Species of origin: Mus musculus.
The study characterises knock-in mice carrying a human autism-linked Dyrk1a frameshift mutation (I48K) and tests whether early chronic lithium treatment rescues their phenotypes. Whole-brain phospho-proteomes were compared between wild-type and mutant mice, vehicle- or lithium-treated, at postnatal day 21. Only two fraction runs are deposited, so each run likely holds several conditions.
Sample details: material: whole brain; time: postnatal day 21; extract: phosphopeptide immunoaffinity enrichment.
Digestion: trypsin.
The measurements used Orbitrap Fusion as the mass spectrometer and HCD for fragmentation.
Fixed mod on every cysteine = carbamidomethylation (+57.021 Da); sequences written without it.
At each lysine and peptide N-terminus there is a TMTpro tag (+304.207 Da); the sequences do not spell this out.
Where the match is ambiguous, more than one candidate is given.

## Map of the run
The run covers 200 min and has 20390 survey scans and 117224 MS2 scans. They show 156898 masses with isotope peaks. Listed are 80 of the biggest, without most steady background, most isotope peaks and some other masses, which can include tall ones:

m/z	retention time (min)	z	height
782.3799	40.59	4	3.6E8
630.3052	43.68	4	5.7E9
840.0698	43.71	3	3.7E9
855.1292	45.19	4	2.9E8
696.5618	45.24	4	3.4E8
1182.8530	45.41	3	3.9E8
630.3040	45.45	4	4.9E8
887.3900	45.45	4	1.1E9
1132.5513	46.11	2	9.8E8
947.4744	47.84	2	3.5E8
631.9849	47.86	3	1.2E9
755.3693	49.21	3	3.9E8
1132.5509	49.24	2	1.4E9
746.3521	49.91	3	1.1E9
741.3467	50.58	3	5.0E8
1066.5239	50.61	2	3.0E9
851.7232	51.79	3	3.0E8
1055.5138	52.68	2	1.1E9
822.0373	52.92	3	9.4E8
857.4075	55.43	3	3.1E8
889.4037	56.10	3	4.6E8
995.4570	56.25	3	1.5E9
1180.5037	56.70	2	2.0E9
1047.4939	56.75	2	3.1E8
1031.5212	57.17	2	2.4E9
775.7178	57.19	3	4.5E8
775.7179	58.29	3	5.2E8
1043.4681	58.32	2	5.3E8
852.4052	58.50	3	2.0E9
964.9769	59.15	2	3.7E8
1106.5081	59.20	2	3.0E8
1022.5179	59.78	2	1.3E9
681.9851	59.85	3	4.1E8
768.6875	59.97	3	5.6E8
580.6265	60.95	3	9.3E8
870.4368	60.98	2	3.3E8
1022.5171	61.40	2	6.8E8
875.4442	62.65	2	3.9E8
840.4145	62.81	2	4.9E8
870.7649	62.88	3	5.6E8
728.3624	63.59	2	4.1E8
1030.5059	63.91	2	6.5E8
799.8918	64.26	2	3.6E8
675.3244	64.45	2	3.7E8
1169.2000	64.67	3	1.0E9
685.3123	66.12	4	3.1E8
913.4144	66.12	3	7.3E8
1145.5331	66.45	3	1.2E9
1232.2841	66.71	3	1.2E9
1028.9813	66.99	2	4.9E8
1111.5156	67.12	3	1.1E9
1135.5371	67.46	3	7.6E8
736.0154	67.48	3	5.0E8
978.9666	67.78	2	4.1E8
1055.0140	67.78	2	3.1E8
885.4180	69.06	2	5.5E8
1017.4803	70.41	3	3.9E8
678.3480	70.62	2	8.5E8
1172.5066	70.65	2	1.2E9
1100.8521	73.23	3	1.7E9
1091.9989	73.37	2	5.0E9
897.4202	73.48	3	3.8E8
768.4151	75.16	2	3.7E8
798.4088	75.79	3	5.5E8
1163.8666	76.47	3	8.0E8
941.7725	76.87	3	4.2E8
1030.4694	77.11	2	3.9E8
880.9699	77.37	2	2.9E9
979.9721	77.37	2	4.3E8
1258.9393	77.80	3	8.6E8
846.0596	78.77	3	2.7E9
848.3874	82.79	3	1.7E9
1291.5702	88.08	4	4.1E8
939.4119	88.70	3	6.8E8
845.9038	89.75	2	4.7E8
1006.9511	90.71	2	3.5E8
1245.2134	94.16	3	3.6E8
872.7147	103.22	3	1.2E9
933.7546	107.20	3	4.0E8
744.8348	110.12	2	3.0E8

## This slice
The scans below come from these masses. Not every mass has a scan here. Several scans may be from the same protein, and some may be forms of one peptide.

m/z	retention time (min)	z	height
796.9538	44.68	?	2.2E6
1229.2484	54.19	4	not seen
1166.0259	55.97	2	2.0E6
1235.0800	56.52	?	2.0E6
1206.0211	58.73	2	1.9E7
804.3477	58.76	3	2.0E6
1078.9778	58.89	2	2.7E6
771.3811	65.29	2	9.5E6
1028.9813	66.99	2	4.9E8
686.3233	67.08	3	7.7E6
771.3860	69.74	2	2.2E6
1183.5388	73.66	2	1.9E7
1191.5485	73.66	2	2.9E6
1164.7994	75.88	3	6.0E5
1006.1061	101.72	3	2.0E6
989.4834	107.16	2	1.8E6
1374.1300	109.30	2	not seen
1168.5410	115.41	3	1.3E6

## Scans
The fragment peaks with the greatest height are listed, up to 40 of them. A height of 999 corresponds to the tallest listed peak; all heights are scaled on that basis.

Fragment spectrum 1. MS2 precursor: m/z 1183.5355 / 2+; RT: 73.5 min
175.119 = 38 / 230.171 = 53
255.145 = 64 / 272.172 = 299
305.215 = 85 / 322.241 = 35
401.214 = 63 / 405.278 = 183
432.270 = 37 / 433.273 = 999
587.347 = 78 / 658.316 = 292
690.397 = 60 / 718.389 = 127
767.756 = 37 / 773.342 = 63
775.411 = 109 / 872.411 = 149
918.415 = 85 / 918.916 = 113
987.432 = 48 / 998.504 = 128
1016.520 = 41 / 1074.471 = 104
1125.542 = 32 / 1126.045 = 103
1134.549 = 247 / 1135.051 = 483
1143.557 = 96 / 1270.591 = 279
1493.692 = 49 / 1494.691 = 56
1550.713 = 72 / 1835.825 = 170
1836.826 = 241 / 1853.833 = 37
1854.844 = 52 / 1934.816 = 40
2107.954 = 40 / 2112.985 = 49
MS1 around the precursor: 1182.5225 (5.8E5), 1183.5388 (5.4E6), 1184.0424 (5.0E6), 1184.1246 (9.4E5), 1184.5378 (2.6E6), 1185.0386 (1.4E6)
Ranking:
1. QPGMGPGS(ph)PVSDVDQEEPR, probability 0.99
Protein: Phospholipid phosphatase-related protein type 3 (Plppr3, Q7TPB0)
Ions assigned:
m/z 433.273: b1
m/z 1135.051: p-H3PO4++ M+1
m/z 272.172: y2
m/z 658.316: y5
m/z 1270.591: y11
m/z 1134.549: p-H3PO4++
m/z 1836.826: b15
m/z 405.278: a1
m/z 1835.825: y18-H3PO4
m/z 872.411: y7
m/z 998.504: b8-H3PO4
m/z 718.389: b4
m/z 918.916: y18-H3PO4++ M+1
m/z 775.411: b5
m/z 1074.471: y9
m/z 918.415: y18-H3PO4++
m/z 305.215: intact tag
m/z 587.347: b3
m/z 1550.713: y15-H3PO4
m/z 255.145: y2-NH3
m/z 773.342: y6
m/z 401.214: y3
m/z 690.397: a4
m/z 1494.691: y14-H3PO4 M+1
m/z 1493.692: y14-H3PO4
m/z 987.432: y8
m/z 175.119: y1

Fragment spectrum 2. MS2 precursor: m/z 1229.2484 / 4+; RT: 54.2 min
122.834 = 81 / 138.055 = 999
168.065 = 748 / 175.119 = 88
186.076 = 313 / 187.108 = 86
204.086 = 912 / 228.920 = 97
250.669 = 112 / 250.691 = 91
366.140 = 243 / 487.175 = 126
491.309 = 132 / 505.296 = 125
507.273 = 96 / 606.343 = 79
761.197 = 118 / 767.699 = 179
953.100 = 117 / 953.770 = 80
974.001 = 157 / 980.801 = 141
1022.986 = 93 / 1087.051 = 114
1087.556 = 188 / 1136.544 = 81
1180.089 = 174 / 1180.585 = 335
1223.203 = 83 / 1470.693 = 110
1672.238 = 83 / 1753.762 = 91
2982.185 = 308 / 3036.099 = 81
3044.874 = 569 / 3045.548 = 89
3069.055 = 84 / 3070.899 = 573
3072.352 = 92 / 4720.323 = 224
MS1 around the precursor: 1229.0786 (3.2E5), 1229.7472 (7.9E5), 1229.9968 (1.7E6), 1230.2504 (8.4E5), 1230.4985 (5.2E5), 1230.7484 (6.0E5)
Ranking: unassigned

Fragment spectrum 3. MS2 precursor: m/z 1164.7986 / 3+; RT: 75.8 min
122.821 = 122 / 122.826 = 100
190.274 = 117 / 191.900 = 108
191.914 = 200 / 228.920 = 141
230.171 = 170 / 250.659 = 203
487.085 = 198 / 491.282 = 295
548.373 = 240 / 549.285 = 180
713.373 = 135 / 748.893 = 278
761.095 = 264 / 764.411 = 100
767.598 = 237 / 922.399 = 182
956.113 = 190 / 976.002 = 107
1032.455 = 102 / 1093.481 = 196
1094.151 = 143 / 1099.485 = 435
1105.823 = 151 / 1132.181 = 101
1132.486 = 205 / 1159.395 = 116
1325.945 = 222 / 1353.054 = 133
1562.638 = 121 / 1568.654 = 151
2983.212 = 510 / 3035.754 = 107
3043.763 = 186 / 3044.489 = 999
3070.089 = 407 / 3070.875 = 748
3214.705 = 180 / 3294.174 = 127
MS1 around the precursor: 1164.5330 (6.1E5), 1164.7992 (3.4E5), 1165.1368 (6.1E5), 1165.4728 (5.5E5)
Ranking:
1. EDEEDAKAPEEVVRES(ph)DDDDDDS(ph)D, probability 0.60
2. other, probability 0.40
Protein: WD repeat-containing protein 55 (Wdr55, Q9CX97), if the peptide is right
Ions assigned:
m/z 748.893: b8++
m/z 922.399: b5
m/z 549.285: b2
m/z 713.373: b7++
m/z 976.002: b12++

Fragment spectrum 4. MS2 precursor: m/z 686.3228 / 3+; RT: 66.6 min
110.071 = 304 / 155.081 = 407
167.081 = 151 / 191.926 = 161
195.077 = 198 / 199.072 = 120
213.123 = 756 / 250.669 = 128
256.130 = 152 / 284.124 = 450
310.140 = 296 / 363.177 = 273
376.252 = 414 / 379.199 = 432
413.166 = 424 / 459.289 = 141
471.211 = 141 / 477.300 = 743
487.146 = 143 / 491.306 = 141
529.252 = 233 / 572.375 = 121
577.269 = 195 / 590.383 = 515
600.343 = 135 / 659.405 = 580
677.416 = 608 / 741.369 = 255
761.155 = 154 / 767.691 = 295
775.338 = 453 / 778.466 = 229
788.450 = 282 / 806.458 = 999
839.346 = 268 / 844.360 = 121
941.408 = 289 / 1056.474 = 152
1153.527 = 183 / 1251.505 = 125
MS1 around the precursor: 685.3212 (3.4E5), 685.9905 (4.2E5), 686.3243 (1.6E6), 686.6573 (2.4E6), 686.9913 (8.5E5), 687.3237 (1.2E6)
Ranking:
1. ATLSEPGEEPQHPS(ph)PP, probability 0.99
Protein: Protein phosphatase 1 regulatory subunit 1B (Ppp1r1b, Q60829)
Ions assigned:
m/z 806.458: b5
m/z 213.123: y2
m/z 477.300: b2
m/z 677.416: b4
m/z 659.405: b4-H2O
m/z 590.383: b3
m/z 284.124: EPG internal
m/z 379.199: y4-H3PO4
m/z 413.166: EPGE internal
m/z 376.252: b1
m/z 155.081: PG internal
m/z 110.071: imm H
m/z 788.450: b5-H2O
m/z 363.177: PQH internal
m/z 839.346: y7
m/z 741.369: y7-H3PO4
m/z 778.466: a5
m/z 577.269: y11-H3PO4++
m/z 1153.527: y11-H3PO4
m/z 1056.474: y10-H3PO4
m/z 459.289: b2-H2O
m/z 1251.505: y11
m/z 572.375: b3-H2O

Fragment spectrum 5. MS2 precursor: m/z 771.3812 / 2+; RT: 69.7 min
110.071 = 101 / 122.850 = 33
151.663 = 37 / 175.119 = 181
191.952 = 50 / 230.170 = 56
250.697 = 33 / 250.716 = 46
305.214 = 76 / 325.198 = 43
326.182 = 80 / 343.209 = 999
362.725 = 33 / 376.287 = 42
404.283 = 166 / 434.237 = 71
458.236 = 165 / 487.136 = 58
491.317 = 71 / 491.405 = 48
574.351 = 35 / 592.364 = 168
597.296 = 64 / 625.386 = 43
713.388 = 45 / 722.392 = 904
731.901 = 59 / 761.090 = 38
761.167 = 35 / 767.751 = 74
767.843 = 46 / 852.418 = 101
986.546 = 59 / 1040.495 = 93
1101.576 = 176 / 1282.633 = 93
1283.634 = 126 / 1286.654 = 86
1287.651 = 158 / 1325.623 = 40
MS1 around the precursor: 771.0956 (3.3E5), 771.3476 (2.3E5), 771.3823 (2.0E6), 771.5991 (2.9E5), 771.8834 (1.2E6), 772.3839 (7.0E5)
Ranking:
1. VSTPS(ph)LDDPAR, probability 0.98
Protein: Phospholipid phosphatase-related protein type 3 (Plppr3, Q7TPB0)
Ions assigned:
m/z 343.209: y3
m/z 722.392: p-H3PO4++
m/z 175.119: y1
m/z 1101.576: b8-H3PO4
m/z 592.364: b3
m/z 404.283: b1
m/z 458.236: y4
m/z 852.418: y8-H3PO4
m/z 1040.495: y10-H3PO4
m/z 326.182: y3-NH3
m/z 305.214: intact tag
m/z 491.317: b2
m/z 986.546: b7-H3PO4
m/z 325.198: y3-H2O
m/z 376.287: a1
m/z 574.351: b3-H2O

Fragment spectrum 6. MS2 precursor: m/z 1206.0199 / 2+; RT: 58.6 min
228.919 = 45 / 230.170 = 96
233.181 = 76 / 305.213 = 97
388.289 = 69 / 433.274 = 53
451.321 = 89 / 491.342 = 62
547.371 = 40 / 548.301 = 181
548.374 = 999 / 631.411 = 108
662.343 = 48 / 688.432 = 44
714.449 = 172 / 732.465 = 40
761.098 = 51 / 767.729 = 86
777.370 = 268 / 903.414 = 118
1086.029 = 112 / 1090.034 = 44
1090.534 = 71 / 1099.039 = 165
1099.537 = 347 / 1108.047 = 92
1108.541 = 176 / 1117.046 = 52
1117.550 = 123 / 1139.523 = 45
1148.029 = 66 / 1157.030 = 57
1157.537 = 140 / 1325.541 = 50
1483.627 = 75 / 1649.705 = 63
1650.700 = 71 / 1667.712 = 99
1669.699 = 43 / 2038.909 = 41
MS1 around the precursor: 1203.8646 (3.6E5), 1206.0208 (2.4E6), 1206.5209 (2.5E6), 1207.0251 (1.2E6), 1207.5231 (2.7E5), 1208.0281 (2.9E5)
Ranking:
1. GADNDGS(ph)GSESGYTT(ph)PK, probability 0.50
2. GADNDGSGS(ph)ESGYTT(ph)PK, probability 0.25
3. GADNDGSGSES(ph)GYTT(ph)PK, probability 0.20
Too few site-determining ions to place the modification firmly.
Protein: FMR1-interacting protein NUFIP2 (Nufip2, Q5F2E7)
Ions assigned, taking the likeliest candidate:
m/z 548.374: y2
m/z 777.370: b5
m/z 548.301: b3
m/z 1157.537: p-H3PO4++ M+1
m/z 903.414: b7-H3PO4
m/z 631.411: y3-H3PO4
m/z 305.213: intact tag
m/z 451.321: y1
m/z 1483.627: b13-H3PO4
m/z 1157.030: p-H3PO4++
m/z 433.274: b2
m/z 662.343: b4
m/z 732.465: y4-H3PO4

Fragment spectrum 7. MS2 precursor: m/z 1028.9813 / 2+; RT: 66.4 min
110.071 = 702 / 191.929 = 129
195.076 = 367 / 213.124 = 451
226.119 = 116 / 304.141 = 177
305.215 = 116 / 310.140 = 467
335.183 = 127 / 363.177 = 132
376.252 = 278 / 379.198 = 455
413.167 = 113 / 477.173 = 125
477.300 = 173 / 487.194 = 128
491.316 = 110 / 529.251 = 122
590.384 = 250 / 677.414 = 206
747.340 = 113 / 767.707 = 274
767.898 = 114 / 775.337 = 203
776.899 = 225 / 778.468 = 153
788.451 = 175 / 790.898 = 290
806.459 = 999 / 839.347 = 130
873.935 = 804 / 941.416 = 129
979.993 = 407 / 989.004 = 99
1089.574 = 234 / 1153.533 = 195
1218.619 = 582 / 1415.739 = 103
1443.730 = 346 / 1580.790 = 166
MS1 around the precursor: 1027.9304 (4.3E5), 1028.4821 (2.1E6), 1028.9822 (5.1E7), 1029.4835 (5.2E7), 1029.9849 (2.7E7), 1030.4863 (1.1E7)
Same neutral mass as scan 4, at another charge and at about the same time. The peaks in common include that scan's b1, b2, b3, b4, b5, y2 and y7.
Ranking:
1. ATLSEPGEEPQHPS(ph)PP, probability 0.99
Protein: Protein phosphatase 1 regulatory subunit 1B (Ppp1r1b, Q60829)
Ions assigned:
m/z 806.459: b5
m/z 873.935: b14-H3PO4++
m/z 110.071: imm H
m/z 1218.619: b9
m/z 379.198: y4-H3PO4
m/z 213.124: y2
m/z 979.993: p-H3PO4++
m/z 1443.730: b11
m/z 790.898: b12++
m/z 376.252: b1
m/z 590.384: b3
m/z 1089.574: b8
m/z 677.414: b4
m/z 1153.533: y11-H3PO4
m/z 788.451: b5-H2O
m/z 477.300: b2
m/z 1580.790: b12
m/z 778.468: a5
m/z 363.177: PQH internal
m/z 839.347: y7
m/z 477.173: y4
m/z 226.119: PQ internal
m/z 305.215: intact tag
m/z 413.167: EPGE internal
m/z 1415.739: a11

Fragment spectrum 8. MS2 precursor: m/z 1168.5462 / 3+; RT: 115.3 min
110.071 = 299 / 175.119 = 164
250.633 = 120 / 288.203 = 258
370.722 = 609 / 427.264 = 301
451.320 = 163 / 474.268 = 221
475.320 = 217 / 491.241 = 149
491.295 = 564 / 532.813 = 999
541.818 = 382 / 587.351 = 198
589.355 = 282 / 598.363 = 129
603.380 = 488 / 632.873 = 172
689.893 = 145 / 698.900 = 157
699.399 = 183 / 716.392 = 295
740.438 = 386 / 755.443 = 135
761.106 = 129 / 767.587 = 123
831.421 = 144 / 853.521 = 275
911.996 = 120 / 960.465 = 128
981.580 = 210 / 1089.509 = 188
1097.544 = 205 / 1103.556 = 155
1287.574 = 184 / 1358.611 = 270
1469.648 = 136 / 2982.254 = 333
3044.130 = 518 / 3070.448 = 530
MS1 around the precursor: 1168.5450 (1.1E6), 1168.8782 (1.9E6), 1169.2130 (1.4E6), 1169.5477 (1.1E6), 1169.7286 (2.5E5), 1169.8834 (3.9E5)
Ranking:
1. AVQHLQTISNLS(ph)ENQAS(ph)EEEDELGELR, probability 0.40
2. AVQHLQTIS(ph)NLSENQAS(ph)EEEDELGELR, probability 0.35
3. AVQHLQT(ph)ISNLSENQAS(ph)EEEDELGELR, probability 0.10
Too few site-determining ions to place the modification firmly.
Protein: Protein phosphatase 1 regulatory subunit 1B (Ppp1r1b, Q60829)
Ions assigned, taking the likeliest candidate:
m/z 532.813: b7-H2O++
m/z 370.722: b4++
m/z 491.295: b6++
m/z 603.380: b3
m/z 740.438: b4
m/z 541.818: b7++
m/z 427.264: b5++
m/z 110.071: imm H
m/z 716.392: y6
m/z 589.355: b8-H2O++
m/z 853.521: b5
m/z 1358.611: y12-H3PO4
m/z 288.203: y2
m/z 474.268: y4
m/z 475.320: b2
m/z 981.580: b6
m/z 587.351: y5
m/z 1089.509: y9
m/z 1287.574: y11-H3PO4
m/z 699.399: b10++ M+1
m/z 632.873: b9-H2O++
m/z 175.119: y1
m/z 698.900: b10++
m/z 689.893: b10-H2O++
m/z 831.421: y7
m/z 755.443: b11++
m/z 598.363: b8++
m/z 960.465: y8

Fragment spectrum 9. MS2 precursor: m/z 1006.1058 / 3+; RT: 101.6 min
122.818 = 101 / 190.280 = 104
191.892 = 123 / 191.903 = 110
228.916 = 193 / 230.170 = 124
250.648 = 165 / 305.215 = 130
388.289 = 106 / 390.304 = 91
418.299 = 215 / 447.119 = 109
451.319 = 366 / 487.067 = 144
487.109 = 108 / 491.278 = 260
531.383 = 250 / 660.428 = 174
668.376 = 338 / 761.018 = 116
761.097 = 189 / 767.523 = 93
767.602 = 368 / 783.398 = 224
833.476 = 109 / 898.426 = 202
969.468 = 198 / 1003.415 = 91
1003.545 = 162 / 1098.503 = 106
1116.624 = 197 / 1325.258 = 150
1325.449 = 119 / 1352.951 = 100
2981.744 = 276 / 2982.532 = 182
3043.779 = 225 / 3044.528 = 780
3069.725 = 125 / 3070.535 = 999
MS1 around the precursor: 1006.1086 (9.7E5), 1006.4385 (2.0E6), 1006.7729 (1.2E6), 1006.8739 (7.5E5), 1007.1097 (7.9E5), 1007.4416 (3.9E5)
Ranking:
1. ILEGDNGLDS(ph)DM(ox)EEEADDGCK, probability 0.99
Protein: Caspase activity and apoptosis inhibitor 1 (Caap1, Q8VDY9)
Ions assigned:
m/z 451.319: y1
m/z 668.376: y3
m/z 531.383: b2
m/z 783.398: y4
m/z 418.299: b1
m/z 898.426: y5
m/z 969.468: y6
m/z 1116.624: b8
m/z 660.428: b3
m/z 1003.545: b7
m/z 305.215: intact tag
m/z 1098.503: y7
m/z 390.304: a1

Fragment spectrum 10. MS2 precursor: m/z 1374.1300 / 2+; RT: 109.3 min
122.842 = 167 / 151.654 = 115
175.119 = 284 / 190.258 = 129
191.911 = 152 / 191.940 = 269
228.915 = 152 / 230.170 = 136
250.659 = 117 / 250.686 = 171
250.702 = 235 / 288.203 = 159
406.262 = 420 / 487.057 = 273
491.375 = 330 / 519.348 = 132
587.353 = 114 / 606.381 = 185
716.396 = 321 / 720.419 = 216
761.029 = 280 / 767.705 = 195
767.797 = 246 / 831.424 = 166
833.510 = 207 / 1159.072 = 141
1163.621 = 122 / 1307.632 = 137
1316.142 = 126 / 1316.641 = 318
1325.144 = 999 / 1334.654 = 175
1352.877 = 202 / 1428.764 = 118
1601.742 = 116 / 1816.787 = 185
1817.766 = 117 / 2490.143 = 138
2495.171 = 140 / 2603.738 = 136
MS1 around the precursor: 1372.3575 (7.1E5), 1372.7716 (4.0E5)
Ranking:
1. TISNLSENQAS(ph)EEEDELGELR, probability 0.90
2. TISNLS(ph)ENQASEEEDELGELR, probability 0.10
Too few site-determining ions to place the modification firmly.
Protein: Protein phosphatase 1 regulatory subunit 1B (Ppp1r1b, Q60829)
Ions assigned, taking the likeliest candidate:
m/z 1325.144: p-H3PO4++
m/z 406.262: b1
m/z 716.396: y6
m/z 175.119: y1
m/z 720.419: b4
m/z 833.510: b5
m/z 606.381: b3
m/z 1816.787: y16-H3PO4
m/z 831.424: y7
m/z 288.203: y2
m/z 519.348: b2
m/z 1163.621: b8
m/z 587.353: y5

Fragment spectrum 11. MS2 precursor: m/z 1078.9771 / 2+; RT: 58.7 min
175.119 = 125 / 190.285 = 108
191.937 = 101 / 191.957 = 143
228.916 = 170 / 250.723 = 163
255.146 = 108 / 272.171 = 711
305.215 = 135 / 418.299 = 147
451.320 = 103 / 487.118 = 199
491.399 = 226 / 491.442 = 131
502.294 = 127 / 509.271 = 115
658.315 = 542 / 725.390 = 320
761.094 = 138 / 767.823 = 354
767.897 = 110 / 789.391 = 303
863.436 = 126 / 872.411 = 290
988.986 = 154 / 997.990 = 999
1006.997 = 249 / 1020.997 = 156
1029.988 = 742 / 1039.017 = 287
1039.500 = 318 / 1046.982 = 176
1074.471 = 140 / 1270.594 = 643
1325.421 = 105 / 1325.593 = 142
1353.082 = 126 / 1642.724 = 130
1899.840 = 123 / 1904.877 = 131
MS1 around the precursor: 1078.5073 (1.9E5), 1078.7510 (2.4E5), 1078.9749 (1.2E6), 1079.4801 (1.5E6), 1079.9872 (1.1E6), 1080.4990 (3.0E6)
Against scan 1, this peptide measures about 209.12 Da lighter. Recurring here: that scan's y1, y2, y5, y7, y9 and y11. Shifted by that mass: scan 1's b4 to 509.271 (b2 here).
Ranking:
1. GM(ox)GPGS(ph)PVSDVDQEEPR, probability 0.90
Protein: Phospholipid phosphatase-related protein type 3 (Plppr3, Q7TPB0)
Ions assigned:
m/z 1029.988: p-H3PO4++
m/z 272.171: y2
m/z 1270.594: y11
m/z 658.315: y5
m/z 789.391: b6-H3PO4
m/z 872.411: y7
m/z 1046.982: p-CH4SO++
m/z 1074.471: y9
m/z 305.215: intact tag
m/z 502.294: b3-CH4SO
m/z 175.119: y1
m/z 509.271: b2
m/z 255.146: y2-NH3

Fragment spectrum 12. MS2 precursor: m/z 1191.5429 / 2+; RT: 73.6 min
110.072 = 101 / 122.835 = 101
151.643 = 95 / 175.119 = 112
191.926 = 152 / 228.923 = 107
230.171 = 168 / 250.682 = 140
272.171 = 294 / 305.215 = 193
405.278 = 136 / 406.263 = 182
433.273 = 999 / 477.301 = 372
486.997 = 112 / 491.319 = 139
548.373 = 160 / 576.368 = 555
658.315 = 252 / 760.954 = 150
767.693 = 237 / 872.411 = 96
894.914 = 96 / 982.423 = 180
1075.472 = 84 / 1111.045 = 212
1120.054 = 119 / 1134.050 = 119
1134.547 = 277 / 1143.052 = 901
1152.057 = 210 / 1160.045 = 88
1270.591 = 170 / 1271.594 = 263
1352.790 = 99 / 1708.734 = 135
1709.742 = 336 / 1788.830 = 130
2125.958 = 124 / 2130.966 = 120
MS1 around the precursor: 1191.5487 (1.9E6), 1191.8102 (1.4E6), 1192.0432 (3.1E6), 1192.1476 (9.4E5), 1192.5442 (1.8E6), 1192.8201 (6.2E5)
Against scan 1, this peptide measures about 16.01 Da heavier. Recurring here: that scan's b1, y1, y2, y5, y7 and y11.
Ranking:
1. QPGM(ox)GPGS(ph)PVSDVDQEEPR, probability 0.90
Protein: Phospholipid phosphatase-related protein type 3 (Plppr3, Q7TPB0)
Ions assigned:
m/z 433.273: b1
m/z 272.171: y2
m/z 1271.594: y11 M+1
m/z 658.315: y5
m/z 305.215: intact tag
m/z 1270.591: y11
m/z 405.278: a1
m/z 175.119: y1
m/z 872.411: y7

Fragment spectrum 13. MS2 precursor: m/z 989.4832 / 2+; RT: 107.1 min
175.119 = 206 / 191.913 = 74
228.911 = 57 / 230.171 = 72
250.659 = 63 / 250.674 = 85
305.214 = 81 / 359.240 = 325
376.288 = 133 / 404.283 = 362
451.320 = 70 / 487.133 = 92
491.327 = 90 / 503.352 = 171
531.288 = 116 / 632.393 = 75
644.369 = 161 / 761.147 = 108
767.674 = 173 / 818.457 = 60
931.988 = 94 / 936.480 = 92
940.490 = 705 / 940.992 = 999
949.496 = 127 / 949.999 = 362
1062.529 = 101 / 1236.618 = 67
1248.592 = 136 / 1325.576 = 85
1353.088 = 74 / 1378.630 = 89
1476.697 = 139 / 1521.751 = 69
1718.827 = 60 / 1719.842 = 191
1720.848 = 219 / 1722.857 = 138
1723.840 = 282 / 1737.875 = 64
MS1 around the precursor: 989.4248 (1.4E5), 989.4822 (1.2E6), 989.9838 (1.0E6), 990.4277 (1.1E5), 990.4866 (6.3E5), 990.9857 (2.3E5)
Ranking:
1. VVEGEGS(ph)YELGDLAR, probability 0.99
Protein: Phospholipid phosphatase-related protein type 3 (Plppr3, Q7TPB0)
Ions assigned:
m/z 940.992: p-H3PO4++ M+1
m/z 940.490: p-H3PO4++
m/z 404.283: b1
m/z 359.240: y3
m/z 175.119: y1
m/z 503.352: b2
m/z 644.369: y6
m/z 1476.697: y14-H3PO4
m/z 1248.592: y12-H3PO4
m/z 376.288: a1
m/z 531.288: y5
m/z 1062.529: y10-H3PO4
m/z 936.480: y8
m/z 305.214: intact tag
m/z 632.393: b3
m/z 1521.751: b12-H3PO4
m/z 1236.618: b9-H3PO4
m/z 818.457: b5

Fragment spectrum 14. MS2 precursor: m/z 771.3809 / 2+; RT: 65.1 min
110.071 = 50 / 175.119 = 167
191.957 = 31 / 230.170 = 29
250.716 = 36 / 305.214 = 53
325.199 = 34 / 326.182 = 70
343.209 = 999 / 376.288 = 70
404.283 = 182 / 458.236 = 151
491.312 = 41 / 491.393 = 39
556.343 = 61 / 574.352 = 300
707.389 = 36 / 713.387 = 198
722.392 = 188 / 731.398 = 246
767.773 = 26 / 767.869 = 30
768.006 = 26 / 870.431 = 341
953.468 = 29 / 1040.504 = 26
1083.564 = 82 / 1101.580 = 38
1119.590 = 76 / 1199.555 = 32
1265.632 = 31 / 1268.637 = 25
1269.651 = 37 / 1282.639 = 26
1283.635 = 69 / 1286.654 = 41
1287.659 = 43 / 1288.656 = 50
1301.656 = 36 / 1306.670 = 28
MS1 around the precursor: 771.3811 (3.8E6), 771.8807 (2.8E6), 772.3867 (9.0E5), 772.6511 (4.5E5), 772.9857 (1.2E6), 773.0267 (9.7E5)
Same precursor as scan 5, but 5 min earlier. A modification may sit on another residue here, which would move the fragments between the two sites. Shared peaks include scan 5's b1, b2, y1, y3 and y4.
Ranking:
1. VST(ph)PSLDDPAR, probability 0.98
Protein: Phospholipid phosphatase-related protein type 3 (Plppr3, Q7TPB0)
Ions assigned:
m/z 343.209: y3
m/z 870.431: y8
m/z 574.352: b3-H3PO4
m/z 722.392: p-H3PO4++
m/z 404.283: b1
m/z 175.119: y1
m/z 458.236: y4
m/z 326.182: y3-NH3
m/z 376.288: a1
m/z 305.214: intact tag
m/z 491.312: b2
m/z 1101.580: b8-H3PO4
m/z 325.199: y3-H2O
m/z 1199.555: b8
m/z 953.468: y9-H3PO4
m/z 1040.504: y10-H3PO4

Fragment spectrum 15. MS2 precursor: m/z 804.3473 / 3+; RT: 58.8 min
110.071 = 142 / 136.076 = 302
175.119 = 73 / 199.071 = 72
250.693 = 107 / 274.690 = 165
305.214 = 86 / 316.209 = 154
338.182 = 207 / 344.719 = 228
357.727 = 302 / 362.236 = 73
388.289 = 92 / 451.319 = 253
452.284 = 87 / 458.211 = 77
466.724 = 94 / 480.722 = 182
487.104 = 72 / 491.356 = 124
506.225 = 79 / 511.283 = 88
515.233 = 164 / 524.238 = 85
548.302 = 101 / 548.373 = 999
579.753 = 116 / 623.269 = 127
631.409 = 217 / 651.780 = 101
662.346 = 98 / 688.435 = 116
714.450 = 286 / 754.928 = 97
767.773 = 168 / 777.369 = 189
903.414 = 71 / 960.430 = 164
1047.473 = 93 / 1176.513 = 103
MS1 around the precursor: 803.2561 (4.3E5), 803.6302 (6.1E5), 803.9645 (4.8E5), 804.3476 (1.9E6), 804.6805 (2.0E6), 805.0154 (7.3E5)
Ranking:
1. GADNDGS(ph)GSESGYTT(ph)PK, probability 0.85
2. GADNDGSGS(ph)ESGYTT(ph)PK, probability 0.10
Too few site-determining ions to place the modification firmly.
Protein: FMR1-interacting protein NUFIP2 (Nufip2, Q5F2E7)
Ions assigned, taking the likeliest candidate:
m/z 548.373: y2
m/z 136.076: imm Y
m/z 451.319: y1
m/z 631.409: y3-H3PO4
m/z 777.369: b5
m/z 274.690: y2++
m/z 960.430: b8-H3PO4
m/z 316.209: y3-H3PO4++
m/z 1176.513: b10-H3PO4
m/z 548.302: b3
m/z 662.346: b4
m/z 1047.473: b9-H3PO4
m/z 305.214: intact tag
m/z 362.236: b1
m/z 903.414: b7-H3PO4

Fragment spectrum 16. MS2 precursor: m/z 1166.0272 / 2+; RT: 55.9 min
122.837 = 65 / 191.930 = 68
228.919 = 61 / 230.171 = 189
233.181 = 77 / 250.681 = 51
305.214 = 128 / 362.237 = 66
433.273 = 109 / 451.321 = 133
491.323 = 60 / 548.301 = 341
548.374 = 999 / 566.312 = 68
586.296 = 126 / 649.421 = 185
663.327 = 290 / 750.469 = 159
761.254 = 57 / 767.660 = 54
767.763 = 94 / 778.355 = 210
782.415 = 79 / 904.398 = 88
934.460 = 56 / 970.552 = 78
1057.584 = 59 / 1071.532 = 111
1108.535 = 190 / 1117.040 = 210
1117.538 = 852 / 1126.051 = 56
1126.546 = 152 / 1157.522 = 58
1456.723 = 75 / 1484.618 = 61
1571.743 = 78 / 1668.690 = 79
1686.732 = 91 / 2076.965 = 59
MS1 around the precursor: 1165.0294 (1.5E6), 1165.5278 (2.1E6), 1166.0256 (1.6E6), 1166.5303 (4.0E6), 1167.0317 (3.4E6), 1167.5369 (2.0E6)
Against scan 15, the neutral mass is about 79.98 Da lighter. The peaks in common include scan 15's b1, b3, y1 and y2.
Ranking:
1. GADNDGSGS(ph)ESGYTTPK, probability 0.60
2. GADNDGS(ph)GSESGYTTPK, probability 0.30
3. other, probability 0.10
Too few site-determining ions to place the modification firmly.
Protein: FMR1-interacting protein NUFIP2 (Nufip2, Q5F2E7)
Ions assigned, taking the likeliest candidate:
m/z 548.374: y2
m/z 548.301: b3
m/z 1117.040: p-H3PO4++
m/z 649.421: y3
m/z 750.469: y4
m/z 451.321: y1
m/z 305.214: intact tag
m/z 433.273: b2
m/z 904.398: b7-NH3
m/z 970.552: y6
m/z 1571.743: y13-H3PO4
m/z 1456.723: y12-H3PO4
m/z 362.237: b1
m/z 1057.584: y7
m/z 1157.522: p-NH3++

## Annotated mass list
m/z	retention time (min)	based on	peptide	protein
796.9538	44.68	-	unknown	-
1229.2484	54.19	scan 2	unknown	-
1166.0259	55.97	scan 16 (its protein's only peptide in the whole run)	GADNDGSGS(ph)ESGYTTPK (site uncertain)	Nufip2 (rests on one peptide)
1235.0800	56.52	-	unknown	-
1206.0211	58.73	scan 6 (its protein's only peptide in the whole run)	GADNDGS(ph)GSESGYTT(ph)PK (site uncertain)	Nufip2 (rests on one peptide)
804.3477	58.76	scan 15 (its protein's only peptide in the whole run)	GADNDGS(ph)GSESGYTT(ph)PK (site uncertain)	Nufip2 (rests on one peptide)
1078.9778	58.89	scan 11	GM(ox)GPGS(ph)PVSDVDQEEPR	Plppr3
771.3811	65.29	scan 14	VST(ph)PSLDDPAR	Plppr3
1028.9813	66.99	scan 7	ATLSEPGEEPQHPS(ph)PP	Ppp1r1b
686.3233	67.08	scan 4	ATLSEPGEEPQHPS(ph)PP	Ppp1r1b
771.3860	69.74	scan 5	VSTPS(ph)LDDPAR	Plppr3
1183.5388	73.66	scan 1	QPGMGPGS(ph)PVSDVDQEEPR	Plppr3
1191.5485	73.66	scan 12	QPGM(ox)GPGS(ph)PVSDVDQEEPR	Plppr3
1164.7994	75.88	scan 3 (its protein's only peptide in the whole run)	EDEEDAKAPEEVVRES(ph)DDDDDDS(ph)D (uncertain)	Wdr55, if the peptide is right (rests on one peptide)
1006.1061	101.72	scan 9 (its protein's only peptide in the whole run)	ILEGDNGLDS(ph)DM(ox)EEEADDGCK	Caap1 (rests on one peptide)
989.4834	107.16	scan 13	VVEGEGS(ph)YELGDLAR	Plppr3
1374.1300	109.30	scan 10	TISNLSENQAS(ph)EEEDELGELR (site uncertain)	Ppp1r1b
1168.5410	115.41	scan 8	AVQHLQTISNLS(ph)ENQAS(ph)EEEDELGELR (site uncertain)	Ppp1r1b

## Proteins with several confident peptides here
- Scans 1, 5, 11, 12, 13 and 14: 4 peptides of Phospholipid phosphatase-related protein type 3 (Plppr3, Q7TPB0). These scans cover residues 378-388, 612-626 and 634-652 of its 716 residues.
- Scans 4, 7, 8 and 10: 3 peptides of Protein phosphatase 1 regulatory subunit 1B (Ppp1r1b, Q60829). These scans cover residues 81-107 and 179-194 of its 194 residues.